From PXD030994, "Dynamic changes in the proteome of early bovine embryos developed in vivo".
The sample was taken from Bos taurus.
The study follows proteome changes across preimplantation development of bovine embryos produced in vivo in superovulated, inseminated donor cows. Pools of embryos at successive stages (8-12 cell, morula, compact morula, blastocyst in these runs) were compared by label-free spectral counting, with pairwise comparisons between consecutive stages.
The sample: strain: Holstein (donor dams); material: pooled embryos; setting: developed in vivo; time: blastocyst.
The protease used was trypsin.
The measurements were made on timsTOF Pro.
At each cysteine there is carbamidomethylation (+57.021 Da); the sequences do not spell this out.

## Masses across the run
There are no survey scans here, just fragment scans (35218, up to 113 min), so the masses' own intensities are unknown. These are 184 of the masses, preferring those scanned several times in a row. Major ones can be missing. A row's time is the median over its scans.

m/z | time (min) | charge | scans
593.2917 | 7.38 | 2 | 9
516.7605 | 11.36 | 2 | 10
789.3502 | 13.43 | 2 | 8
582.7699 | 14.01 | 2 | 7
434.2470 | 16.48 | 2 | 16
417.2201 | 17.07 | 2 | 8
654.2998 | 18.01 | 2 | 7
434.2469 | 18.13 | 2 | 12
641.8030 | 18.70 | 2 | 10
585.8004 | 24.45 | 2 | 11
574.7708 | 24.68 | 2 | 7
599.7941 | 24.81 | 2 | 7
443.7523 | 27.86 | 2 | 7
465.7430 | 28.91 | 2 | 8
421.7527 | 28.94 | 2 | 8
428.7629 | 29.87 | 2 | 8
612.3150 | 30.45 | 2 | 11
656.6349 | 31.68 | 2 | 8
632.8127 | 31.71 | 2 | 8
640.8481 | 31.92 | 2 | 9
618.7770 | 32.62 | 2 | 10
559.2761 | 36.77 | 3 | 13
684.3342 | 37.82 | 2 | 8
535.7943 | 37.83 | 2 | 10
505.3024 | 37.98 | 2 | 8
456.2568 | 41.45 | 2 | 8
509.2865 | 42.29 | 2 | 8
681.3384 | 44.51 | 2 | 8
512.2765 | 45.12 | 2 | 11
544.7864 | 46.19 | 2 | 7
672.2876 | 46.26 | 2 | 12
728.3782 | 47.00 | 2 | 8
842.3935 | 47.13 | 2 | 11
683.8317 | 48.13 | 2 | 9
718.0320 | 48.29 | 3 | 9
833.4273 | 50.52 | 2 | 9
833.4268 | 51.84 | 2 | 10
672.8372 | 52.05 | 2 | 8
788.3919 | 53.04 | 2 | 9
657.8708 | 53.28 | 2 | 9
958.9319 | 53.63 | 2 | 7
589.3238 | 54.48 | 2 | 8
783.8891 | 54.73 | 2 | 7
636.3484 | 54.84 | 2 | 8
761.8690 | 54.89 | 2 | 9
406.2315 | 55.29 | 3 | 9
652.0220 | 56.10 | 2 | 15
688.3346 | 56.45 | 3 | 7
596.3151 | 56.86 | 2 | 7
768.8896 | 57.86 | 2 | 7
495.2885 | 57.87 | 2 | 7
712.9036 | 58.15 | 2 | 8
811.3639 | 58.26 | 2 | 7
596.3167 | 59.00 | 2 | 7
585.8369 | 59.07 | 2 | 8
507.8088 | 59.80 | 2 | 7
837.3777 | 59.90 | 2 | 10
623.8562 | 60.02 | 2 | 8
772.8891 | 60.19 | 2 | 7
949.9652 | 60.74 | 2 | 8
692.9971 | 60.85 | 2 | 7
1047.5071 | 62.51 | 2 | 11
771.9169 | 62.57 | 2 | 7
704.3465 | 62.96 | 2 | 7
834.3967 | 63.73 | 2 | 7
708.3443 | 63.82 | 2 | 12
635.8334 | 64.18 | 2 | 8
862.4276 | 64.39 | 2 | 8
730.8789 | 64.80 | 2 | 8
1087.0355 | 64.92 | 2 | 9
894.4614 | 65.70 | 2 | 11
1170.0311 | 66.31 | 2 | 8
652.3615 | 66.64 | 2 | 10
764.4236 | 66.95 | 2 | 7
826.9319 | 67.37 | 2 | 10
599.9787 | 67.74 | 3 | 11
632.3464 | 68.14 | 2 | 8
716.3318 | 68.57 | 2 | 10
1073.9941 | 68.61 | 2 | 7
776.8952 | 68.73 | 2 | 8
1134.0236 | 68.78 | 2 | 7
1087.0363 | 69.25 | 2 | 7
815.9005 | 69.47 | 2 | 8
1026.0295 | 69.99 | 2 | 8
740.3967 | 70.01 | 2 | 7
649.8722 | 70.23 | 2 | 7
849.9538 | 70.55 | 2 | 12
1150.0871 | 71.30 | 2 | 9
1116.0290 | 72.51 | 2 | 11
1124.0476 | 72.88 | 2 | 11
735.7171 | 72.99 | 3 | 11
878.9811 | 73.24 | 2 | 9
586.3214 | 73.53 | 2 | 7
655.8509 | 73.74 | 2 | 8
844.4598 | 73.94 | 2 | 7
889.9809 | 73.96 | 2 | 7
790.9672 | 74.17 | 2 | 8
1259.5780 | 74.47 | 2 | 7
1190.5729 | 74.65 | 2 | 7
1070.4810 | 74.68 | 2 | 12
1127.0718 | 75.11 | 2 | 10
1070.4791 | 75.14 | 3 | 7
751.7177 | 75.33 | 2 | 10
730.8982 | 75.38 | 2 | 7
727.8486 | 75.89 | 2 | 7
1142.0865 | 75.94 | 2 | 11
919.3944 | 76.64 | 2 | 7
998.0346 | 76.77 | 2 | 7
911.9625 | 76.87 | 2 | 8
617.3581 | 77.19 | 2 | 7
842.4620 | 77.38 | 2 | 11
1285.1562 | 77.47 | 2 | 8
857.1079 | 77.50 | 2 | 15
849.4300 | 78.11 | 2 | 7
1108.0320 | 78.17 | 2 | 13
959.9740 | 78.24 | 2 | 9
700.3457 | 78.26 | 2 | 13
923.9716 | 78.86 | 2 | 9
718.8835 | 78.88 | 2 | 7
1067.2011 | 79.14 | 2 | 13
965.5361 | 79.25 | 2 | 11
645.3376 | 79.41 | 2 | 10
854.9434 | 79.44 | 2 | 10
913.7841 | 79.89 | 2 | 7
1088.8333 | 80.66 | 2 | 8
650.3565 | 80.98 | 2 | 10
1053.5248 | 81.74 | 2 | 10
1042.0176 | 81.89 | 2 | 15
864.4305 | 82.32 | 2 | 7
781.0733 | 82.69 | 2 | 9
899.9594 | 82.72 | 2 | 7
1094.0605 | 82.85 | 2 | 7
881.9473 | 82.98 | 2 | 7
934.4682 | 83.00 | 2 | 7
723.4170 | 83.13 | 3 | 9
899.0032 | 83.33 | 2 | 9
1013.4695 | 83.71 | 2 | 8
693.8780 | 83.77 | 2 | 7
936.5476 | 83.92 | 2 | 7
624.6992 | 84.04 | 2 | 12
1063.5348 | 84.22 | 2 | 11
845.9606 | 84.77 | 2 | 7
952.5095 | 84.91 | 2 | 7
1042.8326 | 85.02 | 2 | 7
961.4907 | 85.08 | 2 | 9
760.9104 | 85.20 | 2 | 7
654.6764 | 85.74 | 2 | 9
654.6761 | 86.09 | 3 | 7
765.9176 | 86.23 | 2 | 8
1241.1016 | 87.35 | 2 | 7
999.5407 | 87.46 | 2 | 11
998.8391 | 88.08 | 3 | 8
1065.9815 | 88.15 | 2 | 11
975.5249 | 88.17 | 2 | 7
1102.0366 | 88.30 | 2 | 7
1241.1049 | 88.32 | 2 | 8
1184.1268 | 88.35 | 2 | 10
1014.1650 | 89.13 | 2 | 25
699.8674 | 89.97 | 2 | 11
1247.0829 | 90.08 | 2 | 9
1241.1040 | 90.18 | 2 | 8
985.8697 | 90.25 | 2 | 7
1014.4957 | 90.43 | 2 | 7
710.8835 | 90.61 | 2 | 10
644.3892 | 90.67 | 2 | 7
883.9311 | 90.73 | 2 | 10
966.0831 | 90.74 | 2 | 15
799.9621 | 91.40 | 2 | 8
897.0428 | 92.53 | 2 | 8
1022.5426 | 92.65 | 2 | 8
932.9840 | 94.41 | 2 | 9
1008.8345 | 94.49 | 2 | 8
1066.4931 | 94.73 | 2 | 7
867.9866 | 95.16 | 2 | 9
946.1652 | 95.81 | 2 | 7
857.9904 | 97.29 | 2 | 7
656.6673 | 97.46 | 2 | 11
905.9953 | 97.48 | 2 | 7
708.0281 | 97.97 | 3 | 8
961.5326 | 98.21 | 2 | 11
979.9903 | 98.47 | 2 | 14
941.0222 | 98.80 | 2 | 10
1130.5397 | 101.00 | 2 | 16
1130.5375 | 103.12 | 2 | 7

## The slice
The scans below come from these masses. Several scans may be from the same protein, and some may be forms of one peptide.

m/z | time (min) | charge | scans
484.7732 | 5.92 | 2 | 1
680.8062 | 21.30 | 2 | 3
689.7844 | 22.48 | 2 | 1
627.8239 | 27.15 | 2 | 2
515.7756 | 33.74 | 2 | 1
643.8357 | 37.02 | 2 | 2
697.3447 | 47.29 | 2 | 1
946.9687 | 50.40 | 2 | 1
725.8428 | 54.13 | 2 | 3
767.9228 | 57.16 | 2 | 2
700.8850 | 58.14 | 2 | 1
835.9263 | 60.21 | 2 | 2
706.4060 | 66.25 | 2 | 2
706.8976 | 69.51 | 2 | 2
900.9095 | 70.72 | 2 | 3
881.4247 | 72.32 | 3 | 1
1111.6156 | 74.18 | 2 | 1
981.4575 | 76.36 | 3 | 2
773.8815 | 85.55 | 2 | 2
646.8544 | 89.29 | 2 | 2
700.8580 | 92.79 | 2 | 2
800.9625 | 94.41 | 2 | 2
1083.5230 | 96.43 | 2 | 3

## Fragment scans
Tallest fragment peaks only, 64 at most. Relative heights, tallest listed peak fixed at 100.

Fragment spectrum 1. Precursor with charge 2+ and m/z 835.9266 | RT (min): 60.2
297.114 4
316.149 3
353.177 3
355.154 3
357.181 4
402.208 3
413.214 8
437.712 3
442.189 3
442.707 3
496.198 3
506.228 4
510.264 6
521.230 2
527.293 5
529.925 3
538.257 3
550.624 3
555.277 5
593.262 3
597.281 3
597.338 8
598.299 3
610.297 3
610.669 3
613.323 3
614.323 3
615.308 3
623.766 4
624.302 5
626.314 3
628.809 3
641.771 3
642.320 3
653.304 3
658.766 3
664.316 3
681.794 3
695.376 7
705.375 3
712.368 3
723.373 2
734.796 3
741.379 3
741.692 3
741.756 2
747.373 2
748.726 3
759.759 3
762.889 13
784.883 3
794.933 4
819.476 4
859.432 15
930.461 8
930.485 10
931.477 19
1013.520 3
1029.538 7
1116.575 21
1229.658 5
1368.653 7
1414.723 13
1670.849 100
Interpreted peaks: {"y(3)": 413.214, "y(5)": 597.338, "y(6)": 712.368, "y(7)": 859.432, "y(8)": 930.485, "y(9)": 1029.538, "y(10)": 1116.575, "y(11)": 1229.658, "y(13)": 1414.723, "b(6)": 555.277, "b(7)": 642.320, "b(8)": 741.379, "y(14)-H2O^2+": 762.889, "b(6)-NH3": 538.257, "b(7)-H2O": 624.302, "b(8)-H2O": 723.373, "a(7)": 614.323, "prec": 1670.849}
Sequence: AGQQGLSVAFDLATHR
Confidence: 99%

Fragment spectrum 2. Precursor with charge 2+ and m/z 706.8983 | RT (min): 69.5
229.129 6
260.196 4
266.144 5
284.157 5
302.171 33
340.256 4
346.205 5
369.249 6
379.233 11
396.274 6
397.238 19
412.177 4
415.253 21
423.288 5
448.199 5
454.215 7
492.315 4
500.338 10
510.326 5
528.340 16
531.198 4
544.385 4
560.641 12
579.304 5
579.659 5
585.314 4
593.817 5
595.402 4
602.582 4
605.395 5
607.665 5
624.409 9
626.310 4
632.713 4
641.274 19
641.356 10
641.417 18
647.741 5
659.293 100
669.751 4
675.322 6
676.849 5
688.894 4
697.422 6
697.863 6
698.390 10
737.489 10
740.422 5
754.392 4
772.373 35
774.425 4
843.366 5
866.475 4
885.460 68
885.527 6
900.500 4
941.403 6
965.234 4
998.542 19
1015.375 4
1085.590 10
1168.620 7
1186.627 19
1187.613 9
Interpreted peaks: {"y(4)": 448.199, "y(6)": 659.293, "y(7)": 772.373, "y(8)": 885.460, "y(9)": 998.542, "y(10)": 1085.590, "y(11)": 1186.627, "y(11)^2+": 593.817, "b(4)": 415.253, "b(5)": 528.340, "b(6)": 641.417, "y(6)-H2O": 641.274, "y(11)-H2O": 1168.620, "y(12)-H2O^2+": 641.356, "b(4)-H2O": 397.238, "b(5)-H2O": 510.326, "a(5)": 500.338, "prec-NH3^2+": 698.390, "int. LTS-H2O": 284.157, "int. LTS": 302.171, "int. ILL": 340.256}
Sequence: ILTSILLPNEN[Deamidated]GK
Confidence: 85%
Could also be: ILTSILLPN[Deamidated]ENGK (confidence 5%)

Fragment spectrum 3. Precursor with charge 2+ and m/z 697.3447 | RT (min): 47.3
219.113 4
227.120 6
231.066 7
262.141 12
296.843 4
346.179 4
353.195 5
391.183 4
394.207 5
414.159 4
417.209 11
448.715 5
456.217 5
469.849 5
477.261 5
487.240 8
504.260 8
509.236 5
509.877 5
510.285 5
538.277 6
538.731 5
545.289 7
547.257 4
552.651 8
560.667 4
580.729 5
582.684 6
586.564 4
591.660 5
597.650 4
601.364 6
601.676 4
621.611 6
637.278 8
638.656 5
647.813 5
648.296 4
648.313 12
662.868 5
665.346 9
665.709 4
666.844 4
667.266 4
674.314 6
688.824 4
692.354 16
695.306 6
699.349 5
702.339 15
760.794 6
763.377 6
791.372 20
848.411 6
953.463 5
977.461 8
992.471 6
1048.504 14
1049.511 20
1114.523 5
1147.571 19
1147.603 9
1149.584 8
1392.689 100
Interpreted peaks: {"y(2)": 262.141, "y(3)": 391.183, "y(4)": 504.260, "y(7)": 791.372, "y(9)": 977.461, "y(10)": 1048.504, "y(11)": 1147.571, "b(3)": 346.179, "b(4)": 417.209, "y(4)-NH3": 487.240, "y(6)-H2O": 702.339, "b(11)-H2O": 1114.523, "a(2)": 219.113, "prec-CH4SO^2+": 665.346, "prec-NH3^2+": 688.824}
Sequence: M[Oxidation]VVASVASELEDK
Confidence: 99%

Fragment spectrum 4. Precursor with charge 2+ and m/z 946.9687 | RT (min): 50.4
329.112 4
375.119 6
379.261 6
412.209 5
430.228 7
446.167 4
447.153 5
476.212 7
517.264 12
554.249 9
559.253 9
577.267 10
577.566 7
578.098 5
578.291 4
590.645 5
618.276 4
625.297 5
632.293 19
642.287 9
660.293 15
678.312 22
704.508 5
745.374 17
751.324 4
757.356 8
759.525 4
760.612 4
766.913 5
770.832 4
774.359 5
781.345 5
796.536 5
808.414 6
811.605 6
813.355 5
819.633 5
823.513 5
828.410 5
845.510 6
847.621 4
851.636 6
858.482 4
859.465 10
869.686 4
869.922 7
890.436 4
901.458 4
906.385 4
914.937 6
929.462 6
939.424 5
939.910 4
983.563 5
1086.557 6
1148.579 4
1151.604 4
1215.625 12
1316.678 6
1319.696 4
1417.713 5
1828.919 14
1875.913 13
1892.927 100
Interpreted peaks: {"y(5)": 517.264, "y(6)": 632.293, "y(7)": 745.374, "y(8)": 858.482, "y(11)": 1215.625, "y(12)": 1316.678, "y(13)": 1417.713, "y(16)^2+": 890.436, "b(4)": 476.212, "b(5)": 577.267, "b(6)": 678.312, "b(10)": 1148.579, "y(15)-NH3^2+": 808.414, "b(5)-H2O": 559.253, "b(6)-H2O": 660.293, "b(7)-H2O": 757.356, "prec": 1892.927}
Sequence: IM[Oxidation]SQTTPM[Oxidation]LILDQGNAK
Confidence: 99%

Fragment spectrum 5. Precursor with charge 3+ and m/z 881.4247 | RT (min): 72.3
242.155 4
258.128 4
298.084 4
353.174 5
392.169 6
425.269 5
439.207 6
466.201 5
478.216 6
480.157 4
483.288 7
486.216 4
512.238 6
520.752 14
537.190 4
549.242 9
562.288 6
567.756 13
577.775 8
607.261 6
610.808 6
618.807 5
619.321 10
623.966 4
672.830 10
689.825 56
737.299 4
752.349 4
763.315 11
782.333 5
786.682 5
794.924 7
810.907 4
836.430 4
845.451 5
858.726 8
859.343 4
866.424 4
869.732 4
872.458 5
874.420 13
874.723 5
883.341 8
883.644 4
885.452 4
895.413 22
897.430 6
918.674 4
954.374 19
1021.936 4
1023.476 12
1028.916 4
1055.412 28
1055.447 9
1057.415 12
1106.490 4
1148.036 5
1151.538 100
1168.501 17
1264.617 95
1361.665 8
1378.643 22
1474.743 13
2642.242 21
Interpreted peaks: {"y(4)": 478.216, "y(5)": 607.261, "y(7)": 883.341, "y(8)": 954.374, "y(9)": 1055.412, "y(10)": 1168.501, "y(12)": 1378.643, "y(12)^2+": 689.825, "y(15)^2+": 874.420, "b(4)": 466.201, "b(7)": 782.333, "b(8)": 895.413, "b(9)": 1023.476, "b(9)^2+": 512.238, "b(10)": 1151.538, "b(11)": 1264.617, "b(12)": 1361.665, "b(13)": 1474.743, "b(5)-H2O": 549.242, "b(8)-H2O^2+": 439.207, "b(10)-NH3^2+": 567.756, "b(12)-NH3^2+": 672.830, "b(15)-NH3^2+": 836.430, "prec": 2642.242, "int. PLLT": 425.269, "int. LQQL": 483.288}
Sequence: NHDVTNTLQQLPLLTAM[Oxidation]EEESSR
Confidence: 99%

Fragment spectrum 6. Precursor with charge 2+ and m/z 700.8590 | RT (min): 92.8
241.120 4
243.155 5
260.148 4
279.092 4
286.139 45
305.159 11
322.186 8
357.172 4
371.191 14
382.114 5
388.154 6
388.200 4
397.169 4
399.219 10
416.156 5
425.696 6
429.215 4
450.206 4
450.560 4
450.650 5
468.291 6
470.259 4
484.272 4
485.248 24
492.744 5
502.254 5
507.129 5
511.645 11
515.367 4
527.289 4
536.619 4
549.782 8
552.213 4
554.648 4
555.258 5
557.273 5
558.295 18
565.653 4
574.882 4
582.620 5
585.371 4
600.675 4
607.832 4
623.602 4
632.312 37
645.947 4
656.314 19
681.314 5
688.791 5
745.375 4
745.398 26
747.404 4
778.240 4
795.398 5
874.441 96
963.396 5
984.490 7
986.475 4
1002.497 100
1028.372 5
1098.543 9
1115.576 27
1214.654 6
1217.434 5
Interpreted peaks: {"y(2)": 322.186, "y(3)": 485.248, "y(4)": 632.312, "y(5)": 745.398, "y(6)": 874.441, "y(7)": 1002.497, "y(8)": 1115.576, "y(8)^2+": 558.295, "y(9)": 1214.654, "y(9)^2+": 607.832, "b(3)": 286.139, "b(4)": 399.219, "b(5)": 527.289, "b(6)": 656.314, "y(2)-NH3": 305.159, "y(6)-NH3^2+": 429.215, "y(7)-H2O": 984.490, "y(7)-H2O^2+": 492.744, "y(8)-NH3": 1098.543, "y(8)-NH3^2+": 549.782, "int. LQE": 371.191, "int. VLQE": 470.259, "int. LQEL": 484.272}
Sequence: DAVLQELFYFR
Confidence: 99%

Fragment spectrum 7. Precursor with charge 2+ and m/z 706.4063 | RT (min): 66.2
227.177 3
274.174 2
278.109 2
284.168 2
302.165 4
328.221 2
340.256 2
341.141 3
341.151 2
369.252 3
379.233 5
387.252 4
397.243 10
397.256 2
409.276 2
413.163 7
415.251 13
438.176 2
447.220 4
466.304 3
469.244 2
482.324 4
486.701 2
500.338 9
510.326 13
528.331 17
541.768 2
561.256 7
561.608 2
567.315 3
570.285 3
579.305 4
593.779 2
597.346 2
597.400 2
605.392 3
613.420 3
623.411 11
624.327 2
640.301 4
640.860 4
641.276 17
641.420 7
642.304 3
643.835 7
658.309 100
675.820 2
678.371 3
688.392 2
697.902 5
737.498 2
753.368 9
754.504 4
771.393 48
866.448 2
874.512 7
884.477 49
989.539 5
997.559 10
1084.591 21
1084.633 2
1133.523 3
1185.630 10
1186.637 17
Against scan 2, the neutral mass is about 0.98 Da lighter. The peaks in common include scan 2's b(4), b(5) and b(6). Moved by the same mass: that scan's y(4) to 447.220, y(6) to 658.309, y(7) to 771.393, y(8) to 884.477, y(9) to 997.559.
Interpreted peaks: {"y(4)": 447.220, "y(5)": 561.256, "y(6)": 658.309, "y(7)": 771.393, "y(8)": 884.477, "y(9)": 997.559, "y(10)": 1084.591, "y(11)": 1185.630, "b(2)": 227.177, "b(3)": 328.221, "b(4)": 415.251, "b(5)": 528.331, "b(6)": 641.420, "b(7)": 754.504, "y(6)-H2O": 640.301, "y(6)-NH3": 641.276, "y(7)-H2O": 753.368, "y(12)-H2O^2+": 640.860, "b(4)-H2O": 397.243, "b(5)-H2O": 510.326, "b(6)-H2O": 623.411, "a(5)": 500.338, "a(6)": 613.420, "prec-NH3^2+": 697.902, "int. ILL": 340.256, "int. PNE": 341.141}
Sequence: ILTSILLPNENGK
Confidence: 99%

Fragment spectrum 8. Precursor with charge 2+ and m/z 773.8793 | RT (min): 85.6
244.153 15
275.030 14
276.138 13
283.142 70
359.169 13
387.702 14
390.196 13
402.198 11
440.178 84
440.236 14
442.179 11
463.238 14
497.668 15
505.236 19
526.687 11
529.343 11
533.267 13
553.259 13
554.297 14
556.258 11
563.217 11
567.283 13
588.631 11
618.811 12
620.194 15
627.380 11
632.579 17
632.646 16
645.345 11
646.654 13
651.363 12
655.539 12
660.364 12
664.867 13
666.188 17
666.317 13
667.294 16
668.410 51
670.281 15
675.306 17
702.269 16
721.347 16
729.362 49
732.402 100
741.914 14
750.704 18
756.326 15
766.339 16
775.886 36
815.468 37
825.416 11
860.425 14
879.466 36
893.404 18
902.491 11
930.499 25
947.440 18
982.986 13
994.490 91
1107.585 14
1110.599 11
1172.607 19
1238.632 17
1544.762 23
Interpreted peaks: {"y(6)": 732.402, "y(7)": 879.466, "y(7)^2+": 440.236, "y(8)": 994.490, "y(9)": 1107.585, "y(9)^2+": 554.297, "y(10)^2+": 618.811, "b(3)": 440.178, "b(4)": 553.259, "y(7)-CH4SO": 815.468, "y(8)-CH4SO": 930.499, "a(2)": 283.142, "int. FEI": 390.196}
Sequence: YFEIDFPM[Oxidation]IVTR
Confidence: 90%

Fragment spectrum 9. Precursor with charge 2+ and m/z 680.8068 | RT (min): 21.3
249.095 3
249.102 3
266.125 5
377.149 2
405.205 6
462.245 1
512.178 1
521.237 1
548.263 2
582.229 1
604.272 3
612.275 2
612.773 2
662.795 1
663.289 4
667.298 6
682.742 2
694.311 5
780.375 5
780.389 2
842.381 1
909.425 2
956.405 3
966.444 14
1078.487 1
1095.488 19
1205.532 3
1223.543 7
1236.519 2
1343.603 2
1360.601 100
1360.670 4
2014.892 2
Interpreted peaks: {"y(3)": 405.205, "y(5)": 667.298, "y(6)": 780.389, "y(7)": 909.425, "y(8)": 966.444, "y(9)": 1095.488, "y(10)": 1223.543, "y(10)^2+": 612.275, "b(2)": 266.125, "b(6)": 694.311, "b(8)": 956.405, "y(10)-H2O": 1205.532, "b(2)-NH3": 249.095, "b(3)-H2O": 377.149, "prec": 1360.601, "y(10)^2+ isotope": 612.773}
Sequence: HQEGEIFDTER
Confidence: 99%

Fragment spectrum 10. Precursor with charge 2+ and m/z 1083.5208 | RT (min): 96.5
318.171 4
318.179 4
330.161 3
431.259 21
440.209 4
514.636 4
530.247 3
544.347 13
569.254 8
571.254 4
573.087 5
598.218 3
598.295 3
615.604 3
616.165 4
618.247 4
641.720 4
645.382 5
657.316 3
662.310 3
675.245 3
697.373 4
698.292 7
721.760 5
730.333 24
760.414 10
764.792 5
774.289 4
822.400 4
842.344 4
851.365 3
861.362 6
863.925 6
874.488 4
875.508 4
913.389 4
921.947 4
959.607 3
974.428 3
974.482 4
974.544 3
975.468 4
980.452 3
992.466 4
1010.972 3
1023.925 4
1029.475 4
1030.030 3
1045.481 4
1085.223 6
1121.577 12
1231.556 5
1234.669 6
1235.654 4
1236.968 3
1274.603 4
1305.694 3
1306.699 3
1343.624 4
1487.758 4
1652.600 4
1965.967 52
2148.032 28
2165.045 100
Interpreted peaks: {"y(3)": 318.179, "y(4)": 431.259, "y(5)": 544.347, "y(6)": 645.382, "y(7)": 760.414, "y(9)": 974.544, "y(10)": 1121.577, "y(11)": 1234.669, "y(12)": 1305.694, "y(15)^2+": 863.925, "y(18)": 1965.967, "b(5)": 440.209, "b(6)": 569.254, "b(7)": 698.292, "b(8)": 861.362, "b(10)": 1045.481, "y(18)-H2O^2+": 974.482, "int. TID": 330.161, "y(12) isotope": 1306.699}
Sequence: AEPAAEEYALM[Oxidation]TIDTIINGK
Confidence: 99%

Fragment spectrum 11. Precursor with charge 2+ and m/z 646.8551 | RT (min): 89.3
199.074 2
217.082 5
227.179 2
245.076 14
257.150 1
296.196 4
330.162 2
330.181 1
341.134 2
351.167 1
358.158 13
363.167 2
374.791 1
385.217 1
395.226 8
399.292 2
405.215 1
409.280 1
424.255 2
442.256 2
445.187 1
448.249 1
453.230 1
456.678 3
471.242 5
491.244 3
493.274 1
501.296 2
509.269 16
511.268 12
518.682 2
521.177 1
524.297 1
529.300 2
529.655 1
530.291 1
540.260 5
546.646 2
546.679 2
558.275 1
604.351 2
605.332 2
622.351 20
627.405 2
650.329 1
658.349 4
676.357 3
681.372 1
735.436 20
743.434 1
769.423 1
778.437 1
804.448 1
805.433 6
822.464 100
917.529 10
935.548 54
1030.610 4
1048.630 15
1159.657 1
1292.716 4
Interpreted peaks: {"y(3)": 395.226, "y(4)": 509.269, "y(5)": 622.351, "y(6)": 735.436, "y(7)": 822.464, "y(8)": 935.548, "y(9)": 1048.630, "b(2)": 245.076, "b(3)": 358.158, "b(4)": 471.242, "b(5)": 558.275, "y(5)-NH3": 605.332, "y(7)-H2O": 804.448, "y(7)-NH3": 805.433, "y(8)-H2O": 917.529, "y(9)-H2O": 1030.610, "y(10)-H2O": 1159.657, "b(4)-H2O": 453.230, "b(5)-H2O": 540.260, "a(2)": 217.082, "a(3)": 330.162}
Sequence: DEILSLINTFK
Confidence: 99%

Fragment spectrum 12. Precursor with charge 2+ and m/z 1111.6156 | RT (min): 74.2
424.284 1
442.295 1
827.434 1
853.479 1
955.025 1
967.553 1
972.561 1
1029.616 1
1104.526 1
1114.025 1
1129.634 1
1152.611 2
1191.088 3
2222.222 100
Interpreted peaks: {"y(18)^2+": 955.025, "b(4)": 442.295, "b(8)": 853.479, "b(11)": 1152.611, "b(4)-H2O": 424.284}
Sequence: LLSKPQDALEGVVLSPSLEAR
Confidence: 60%
Could also be: another sequence or form (confidence 40%)

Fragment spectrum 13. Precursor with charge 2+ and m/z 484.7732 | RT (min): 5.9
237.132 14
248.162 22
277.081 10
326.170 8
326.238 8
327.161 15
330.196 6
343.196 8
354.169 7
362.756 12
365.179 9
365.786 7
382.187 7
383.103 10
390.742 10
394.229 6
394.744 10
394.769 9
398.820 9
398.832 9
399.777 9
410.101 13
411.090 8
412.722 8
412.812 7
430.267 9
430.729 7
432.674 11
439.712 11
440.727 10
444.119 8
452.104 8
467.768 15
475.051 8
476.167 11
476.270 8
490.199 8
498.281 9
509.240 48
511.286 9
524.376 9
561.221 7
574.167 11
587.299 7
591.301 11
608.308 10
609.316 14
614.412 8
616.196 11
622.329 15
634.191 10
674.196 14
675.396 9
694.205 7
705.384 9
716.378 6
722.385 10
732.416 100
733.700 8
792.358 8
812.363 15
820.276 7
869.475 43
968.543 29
Interpreted peaks: {"y(6)": 675.396, "y(7)": 732.416, "y(8)": 869.475, "b(2)": 237.132, "b(6)": 608.308, "prec": 968.543, "int. QLT": 343.196}
Sequence: VHGVSQLTK
Confidence: 99%

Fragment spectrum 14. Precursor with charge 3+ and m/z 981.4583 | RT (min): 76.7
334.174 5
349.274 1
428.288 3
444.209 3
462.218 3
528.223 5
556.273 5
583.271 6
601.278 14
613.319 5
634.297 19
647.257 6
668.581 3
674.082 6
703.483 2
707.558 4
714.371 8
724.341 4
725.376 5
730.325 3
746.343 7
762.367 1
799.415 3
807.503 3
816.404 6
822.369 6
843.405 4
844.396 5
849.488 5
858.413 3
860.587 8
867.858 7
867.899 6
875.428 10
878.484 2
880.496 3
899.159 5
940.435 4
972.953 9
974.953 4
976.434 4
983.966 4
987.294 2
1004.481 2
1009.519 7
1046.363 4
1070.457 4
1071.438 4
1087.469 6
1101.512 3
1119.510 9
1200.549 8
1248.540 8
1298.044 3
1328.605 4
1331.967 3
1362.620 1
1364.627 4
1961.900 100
Interpreted peaks: no assignments
Sequence: unknown
Several fragments fit a peptide of similar m/z: TQLEELEDELQATEDAK [z=2] - y(4) 462.218, b(6) 714.371, y(7) 762.367, b(7) 843.405, y(10) 1119.510

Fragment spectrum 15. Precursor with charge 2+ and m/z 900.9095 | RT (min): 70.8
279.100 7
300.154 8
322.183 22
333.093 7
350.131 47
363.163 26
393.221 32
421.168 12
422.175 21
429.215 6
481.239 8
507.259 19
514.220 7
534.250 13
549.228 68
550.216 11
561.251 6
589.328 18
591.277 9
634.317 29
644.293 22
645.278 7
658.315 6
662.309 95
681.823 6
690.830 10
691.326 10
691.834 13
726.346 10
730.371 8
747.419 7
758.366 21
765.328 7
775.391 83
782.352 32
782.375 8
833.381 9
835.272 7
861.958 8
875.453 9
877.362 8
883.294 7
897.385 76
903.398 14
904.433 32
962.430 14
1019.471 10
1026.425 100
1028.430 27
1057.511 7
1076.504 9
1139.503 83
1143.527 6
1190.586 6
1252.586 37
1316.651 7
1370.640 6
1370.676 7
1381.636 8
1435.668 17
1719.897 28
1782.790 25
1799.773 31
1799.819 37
Interpreted peaks: {"y(2)": 322.183, "y(3)": 393.221, "y(4)": 507.259, "y(6)": 782.352, "y(7)": 897.385, "y(8)": 1026.425, "y(9)": 1139.503, "y(10)": 1252.586, "y(11)^2+": 690.830, "y(12)^2+": 726.346, "b(3)": 350.131, "b(4)": 421.168, "b(5)": 549.228, "b(6)": 662.309, "b(7)": 775.391, "b(8)": 904.433, "b(9)": 1019.471, "y(6)-NH3": 765.328, "y(7)-CH4SO": 833.381, "y(8)-CH4SO": 962.430, "y(9)-H2O^2+": 561.251, "y(11)-CH4SO": 1316.651, "y(11)-H2O^2+": 681.823, "b(6)-H2O": 644.293, "b(6)-NH3": 645.278, "b(7)-NH3": 758.366, "a(6)": 634.317, "int. YAQ": 363.163, "y(11)^2+ isotope": 691.326, "y(11)^2+ 2nd isotope": 691.834}
Sequence: ADYAQLLEDM[Oxidation]QNAFR
Confidence: 99%

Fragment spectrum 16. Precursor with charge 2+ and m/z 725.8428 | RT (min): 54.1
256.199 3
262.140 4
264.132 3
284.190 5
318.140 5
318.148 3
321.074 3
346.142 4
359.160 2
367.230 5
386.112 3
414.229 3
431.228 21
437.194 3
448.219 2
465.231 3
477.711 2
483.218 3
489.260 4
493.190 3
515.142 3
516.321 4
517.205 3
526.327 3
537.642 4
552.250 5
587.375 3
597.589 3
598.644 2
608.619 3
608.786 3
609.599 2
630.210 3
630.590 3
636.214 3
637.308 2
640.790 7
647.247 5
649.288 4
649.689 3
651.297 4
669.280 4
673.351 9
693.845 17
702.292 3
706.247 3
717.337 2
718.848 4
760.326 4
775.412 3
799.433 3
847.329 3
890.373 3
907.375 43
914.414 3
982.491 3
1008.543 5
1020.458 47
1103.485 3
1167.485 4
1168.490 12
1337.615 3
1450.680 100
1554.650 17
Interpreted peaks: {"y(2)": 262.140, "y(5)": 489.260, "y(6)": 649.288, "y(8)": 907.375, "y(9)": 1020.458, "y(10)": 1167.485, "y(11)^2+": 640.790, "y(12)": 1337.615, "b(3)": 284.190, "b(4)": 431.228, "b(6)": 673.351, "y(4)-H2O": 414.229, "y(7)-H2O": 760.326, "y(10)-CH4SO": 1103.485, "b(4)-CH4SO": 367.230, "a(3)": 256.199, "prec-CH4SO^2+": 693.845, "prec-NH3^2+": 717.337, "prec": 1450.680}
Sequence: LGIM[Oxidation]IEECGGLDK
Confidence: 99%

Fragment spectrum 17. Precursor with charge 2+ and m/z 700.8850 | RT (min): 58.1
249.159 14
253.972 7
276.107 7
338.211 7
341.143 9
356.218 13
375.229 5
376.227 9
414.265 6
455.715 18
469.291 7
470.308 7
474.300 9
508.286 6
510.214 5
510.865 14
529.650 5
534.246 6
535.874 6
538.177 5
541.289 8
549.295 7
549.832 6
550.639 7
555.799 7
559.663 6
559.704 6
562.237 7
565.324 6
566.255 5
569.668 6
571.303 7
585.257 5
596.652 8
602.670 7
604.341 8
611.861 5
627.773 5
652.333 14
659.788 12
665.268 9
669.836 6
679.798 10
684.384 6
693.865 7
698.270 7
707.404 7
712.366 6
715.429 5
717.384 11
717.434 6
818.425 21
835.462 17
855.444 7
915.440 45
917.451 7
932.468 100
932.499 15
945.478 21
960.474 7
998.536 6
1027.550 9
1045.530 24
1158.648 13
Interpreted peaks: {"y(3)": 375.229, "y(4)": 474.300, "y(6)": 717.384, "y(7)": 818.425, "y(8)": 932.468, "y(10)": 1158.648, "b(3)": 356.218, "b(4)": 469.291, "b(6)": 684.384, "y(8)-NH3": 915.440, "y(9)-H2O": 1027.550, "y(10)-NH3^2+": 571.303, "b(3)-H2O": 338.211, "b(5)-H2O": 565.324}
Sequence: ELLLNTNEVTVR
Confidence: 99%

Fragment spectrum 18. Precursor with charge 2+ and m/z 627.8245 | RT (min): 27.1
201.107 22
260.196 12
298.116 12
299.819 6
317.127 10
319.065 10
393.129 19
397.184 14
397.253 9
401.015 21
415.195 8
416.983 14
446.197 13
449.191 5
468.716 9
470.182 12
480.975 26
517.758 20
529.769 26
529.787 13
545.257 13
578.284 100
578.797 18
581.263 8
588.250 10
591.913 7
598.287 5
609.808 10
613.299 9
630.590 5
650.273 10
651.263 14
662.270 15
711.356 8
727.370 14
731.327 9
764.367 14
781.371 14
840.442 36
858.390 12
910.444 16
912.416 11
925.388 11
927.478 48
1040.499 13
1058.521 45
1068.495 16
Interpreted peaks: {"y(2)": 260.196, "y(3)": 397.253, "y(6)": 727.370, "y(7)": 840.442, "y(8)": 927.478, "y(9)": 1058.521, "y(9)^2+": 529.769, "y(10)^2+": 578.284, "b(4)": 415.195, "b(8)": 858.390, "y(8)-NH3": 910.444, "y(9)-H2O": 1040.499, "b(4)-H2O": 397.184, "b(7)-H2O": 711.356}
Sequence: VPMSLNSEHLK
Confidence: 99%

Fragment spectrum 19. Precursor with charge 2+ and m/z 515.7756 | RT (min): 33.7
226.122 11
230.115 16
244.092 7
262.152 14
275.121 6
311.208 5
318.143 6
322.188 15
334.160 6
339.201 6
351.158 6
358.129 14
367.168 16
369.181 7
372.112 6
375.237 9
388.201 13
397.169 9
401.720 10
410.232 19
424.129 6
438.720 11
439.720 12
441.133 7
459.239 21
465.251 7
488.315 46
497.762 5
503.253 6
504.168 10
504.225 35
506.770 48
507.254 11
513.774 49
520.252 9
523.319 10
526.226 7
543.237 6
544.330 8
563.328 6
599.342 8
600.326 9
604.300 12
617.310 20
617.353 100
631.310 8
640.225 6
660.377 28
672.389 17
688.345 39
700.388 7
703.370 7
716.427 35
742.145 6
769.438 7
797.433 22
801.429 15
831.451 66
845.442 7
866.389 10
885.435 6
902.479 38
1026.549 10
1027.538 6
Interpreted peaks: {"y(2)": 262.152, "y(3)": 375.237, "y(4)": 488.315, "y(5)": 617.353, "y(6)": 716.427, "y(7)": 831.451, "y(8)": 902.479, "b(5)": 543.237, "y(5)-H2O": 599.342, "y(5)-NH3": 600.326, "b(4)-NH3": 397.169, "prec-H2O^2+": 506.770, "prec-NH3^2+": 507.254}
Sequence: QADVELLSR
Confidence: 99%

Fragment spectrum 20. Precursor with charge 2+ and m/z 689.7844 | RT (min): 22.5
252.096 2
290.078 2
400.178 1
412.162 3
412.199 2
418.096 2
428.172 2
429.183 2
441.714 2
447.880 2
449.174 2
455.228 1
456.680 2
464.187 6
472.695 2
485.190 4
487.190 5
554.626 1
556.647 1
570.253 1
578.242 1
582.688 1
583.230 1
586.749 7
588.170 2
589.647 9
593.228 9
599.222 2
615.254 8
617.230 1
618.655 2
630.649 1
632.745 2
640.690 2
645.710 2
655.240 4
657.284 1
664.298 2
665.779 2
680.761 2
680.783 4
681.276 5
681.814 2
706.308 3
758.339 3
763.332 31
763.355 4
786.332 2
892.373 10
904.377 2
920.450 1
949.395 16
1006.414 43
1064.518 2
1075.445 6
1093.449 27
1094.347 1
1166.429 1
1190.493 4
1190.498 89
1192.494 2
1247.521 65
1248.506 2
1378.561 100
Interpreted peaks: {"y(3)": 464.187, "y(4)": 593.228, "y(5)": 706.308, "y(6)": 763.332, "y(7)": 892.373, "y(8)": 949.395, "y(9)": 1006.414, "y(10)": 1093.449, "y(11)": 1190.498, "y(12)": 1247.521, "b(6)": 487.190, "b(9)": 786.332, "y(10)-H2O": 1075.445, "y(11)-H2O^2+": 586.749, "y(12)-H2O^2+": 615.254, "b(5)-H2O": 412.162, "b(8)-H2O": 655.240, "a(9)": 758.339, "prec-H2O^2+": 680.783, "prec-NH3^2+": 681.276, "prec": 1378.561, "int. EC": 290.078, "int. PSGGE": 428.172, "int. PSGGEG": 485.190}
Sequence: MGPSGGEGLECER
Confidence: 99%

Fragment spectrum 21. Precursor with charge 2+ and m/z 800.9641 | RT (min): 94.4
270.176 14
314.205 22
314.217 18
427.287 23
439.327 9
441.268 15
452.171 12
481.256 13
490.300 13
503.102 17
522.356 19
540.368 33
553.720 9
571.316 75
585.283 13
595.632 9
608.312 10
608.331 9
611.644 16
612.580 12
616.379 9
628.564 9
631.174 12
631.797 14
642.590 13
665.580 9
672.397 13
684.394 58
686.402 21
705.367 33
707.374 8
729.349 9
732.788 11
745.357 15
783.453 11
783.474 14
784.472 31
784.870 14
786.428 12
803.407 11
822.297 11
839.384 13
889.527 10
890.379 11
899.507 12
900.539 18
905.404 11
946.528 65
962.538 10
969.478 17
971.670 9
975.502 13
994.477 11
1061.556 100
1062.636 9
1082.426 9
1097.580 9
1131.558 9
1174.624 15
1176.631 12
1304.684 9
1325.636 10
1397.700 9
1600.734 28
Interpreted peaks: {"y(5)": 571.316, "y(6)": 684.394, "y(7)": 783.474, "y(8)": 946.528, "y(9)": 1061.556, "y(10)": 1174.624, "b(3)": 314.205, "b(4)": 427.287, "b(5)": 540.368, "b(5)-H2O": 522.356, "b(8)-H2O": 899.507, "int. VLLD": 441.268}
Sequence: LTVLLDYVLPEVAR
Confidence: 99%

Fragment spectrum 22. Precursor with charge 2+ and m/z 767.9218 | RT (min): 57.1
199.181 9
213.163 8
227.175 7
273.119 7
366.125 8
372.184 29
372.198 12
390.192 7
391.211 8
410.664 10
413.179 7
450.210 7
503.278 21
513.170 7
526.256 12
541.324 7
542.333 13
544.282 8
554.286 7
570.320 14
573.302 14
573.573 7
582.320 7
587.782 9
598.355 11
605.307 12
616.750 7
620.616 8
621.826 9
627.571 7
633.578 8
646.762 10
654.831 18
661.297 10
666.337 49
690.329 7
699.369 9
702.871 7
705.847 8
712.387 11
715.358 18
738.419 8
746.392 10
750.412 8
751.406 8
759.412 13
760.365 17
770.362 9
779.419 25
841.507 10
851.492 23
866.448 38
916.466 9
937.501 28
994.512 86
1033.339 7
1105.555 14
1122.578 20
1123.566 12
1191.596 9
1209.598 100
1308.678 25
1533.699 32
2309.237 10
Interpreted peaks: {"y(3)": 390.192, "y(4)": 503.278, "y(5)": 666.337, "y(6)": 779.419, "y(7)": 866.448, "y(8)": 937.501, "y(9)": 994.512, "y(10)": 1122.578, "y(11)": 1209.598, "y(11)^2+": 605.307, "y(12)": 1308.678, "y(12)^2+": 654.831, "b(2)": 227.175, "b(5)": 541.324, "b(6)": 598.355, "y(3)-H2O": 372.184, "y(10)-NH3": 1105.555, "y(11)-H2O": 1191.596, "y(13)-NH3^2+": 702.871, "b(8)-H2O": 738.419, "b(9)-H2O": 851.492, "a(2)": 199.181, "prec-NH3^2+": 759.412, "int. SQG": 273.119}
Sequence: LLVSQGASIYIENK
Confidence: 99%

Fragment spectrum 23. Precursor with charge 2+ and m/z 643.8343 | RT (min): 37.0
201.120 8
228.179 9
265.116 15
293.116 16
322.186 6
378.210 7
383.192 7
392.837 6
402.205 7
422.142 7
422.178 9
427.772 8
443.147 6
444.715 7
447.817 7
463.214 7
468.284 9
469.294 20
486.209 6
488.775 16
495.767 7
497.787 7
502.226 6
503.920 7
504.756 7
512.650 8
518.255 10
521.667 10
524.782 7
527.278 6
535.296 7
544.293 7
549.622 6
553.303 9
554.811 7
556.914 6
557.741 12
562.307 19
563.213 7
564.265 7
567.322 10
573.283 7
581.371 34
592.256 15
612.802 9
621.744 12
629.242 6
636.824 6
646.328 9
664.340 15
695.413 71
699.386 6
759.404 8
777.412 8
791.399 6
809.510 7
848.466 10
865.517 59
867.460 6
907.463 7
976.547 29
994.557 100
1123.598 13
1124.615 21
Interpreted peaks: {"y(4)": 468.284, "y(5)": 581.371, "y(6)": 695.413, "y(8)": 865.517, "y(9)": 994.557, "y(9)^2+": 497.787, "y(10)": 1123.598, "y(10)^2+": 562.307, "b(5)": 592.256, "y(2)-NH3": 201.120, "y(9)-H2O": 976.547, "y(9)-H2O^2+": 488.775, "y(10)-H2O^2+": 553.303, "a(2)": 265.116, "a(5)": 564.265, "int. HLA": 322.186}
Sequence: YEEGINIHLAK
Confidence: 99%

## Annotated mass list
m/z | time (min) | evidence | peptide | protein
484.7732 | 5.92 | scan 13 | VHGVSQLTK | LCMT1
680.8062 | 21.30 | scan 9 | HQEGEIFDTER | RPL6
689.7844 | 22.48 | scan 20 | MGPSGGEGLECER | LASP1
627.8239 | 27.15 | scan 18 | VPMSLNSEHLK | BPIFB1
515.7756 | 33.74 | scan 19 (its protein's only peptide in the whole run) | QADVELLSR | CERS2 (rests on one peptide)
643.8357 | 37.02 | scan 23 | YEEGINIHLAK | CSTF3
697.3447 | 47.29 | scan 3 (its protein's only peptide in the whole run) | M[Oxidation]VVASVASELEDK | RRP15 (rests on one peptide)
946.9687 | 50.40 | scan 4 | IM[Oxidation]SQTTPM[Oxidation]LILDQGNAK | BPIFB1
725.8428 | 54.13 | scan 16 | LGIM[Oxidation]IEECGGLDK | KPNA2
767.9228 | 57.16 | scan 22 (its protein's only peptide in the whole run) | LLVSQGASIYIENK | PSMD10 (rests on one peptide)
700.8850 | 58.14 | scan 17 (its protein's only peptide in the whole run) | ELLLNTNEVTVR | DCBLD1 (rests on one peptide)
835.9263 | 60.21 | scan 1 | AGQQGLSVAFDLATHR | MMUT
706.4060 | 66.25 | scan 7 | ILTSILLPNENGK | BPIFB1
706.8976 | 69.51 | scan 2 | ILTSILLPNEN[Deamidated]GK (site uncertain) | BPIFB1
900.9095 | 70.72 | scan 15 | ADYAQLLEDM[Oxidation]QNAFR | ATP6V1A
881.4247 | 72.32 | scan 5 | NHDVTNTLQQLPLLTAM[Oxidation]EEESSR | BPIFB1
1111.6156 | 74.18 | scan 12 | LLSKPQDALEGVVLSPSLEAR (uncertain) | ATAD3, if the peptide is right
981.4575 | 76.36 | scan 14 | unknown | -
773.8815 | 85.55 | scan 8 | YFEIDFPM[Oxidation]IVTR | LCMT1
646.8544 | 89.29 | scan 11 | DEILSLINTFK | SCARB2
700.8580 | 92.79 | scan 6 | DAVLQELFYFR | GCLC
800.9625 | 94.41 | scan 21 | LTVLLDYVLPEVAR | BPIFB1
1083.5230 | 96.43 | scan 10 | AEPAAEEYALM[Oxidation]TIDTIINGK | GCLC

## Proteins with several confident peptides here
- Scans 2, 4, 5, 7, 18 and 21: 5 peptides of BPI fold-containing family B member 1 (BPIFB1, Q8SPF8). These scans cover residues 46-68, 219-229, 300-313, 338-354 and 427-439 of its 473 residues.
- Scans 6 and 10: 2 peptides of Glutamate--cysteine ligase (GCLC, A0A3Q1LUC8). These scans cover residues 438-448 and 470-489 of its 599 residues.
- Scans 8 and 13: 2 peptides of Leucine carboxyl methyltransferase 1 (LCMT1, Q3T0H0). These scans cover residues 72-80 and 116-127 of its 332 residues.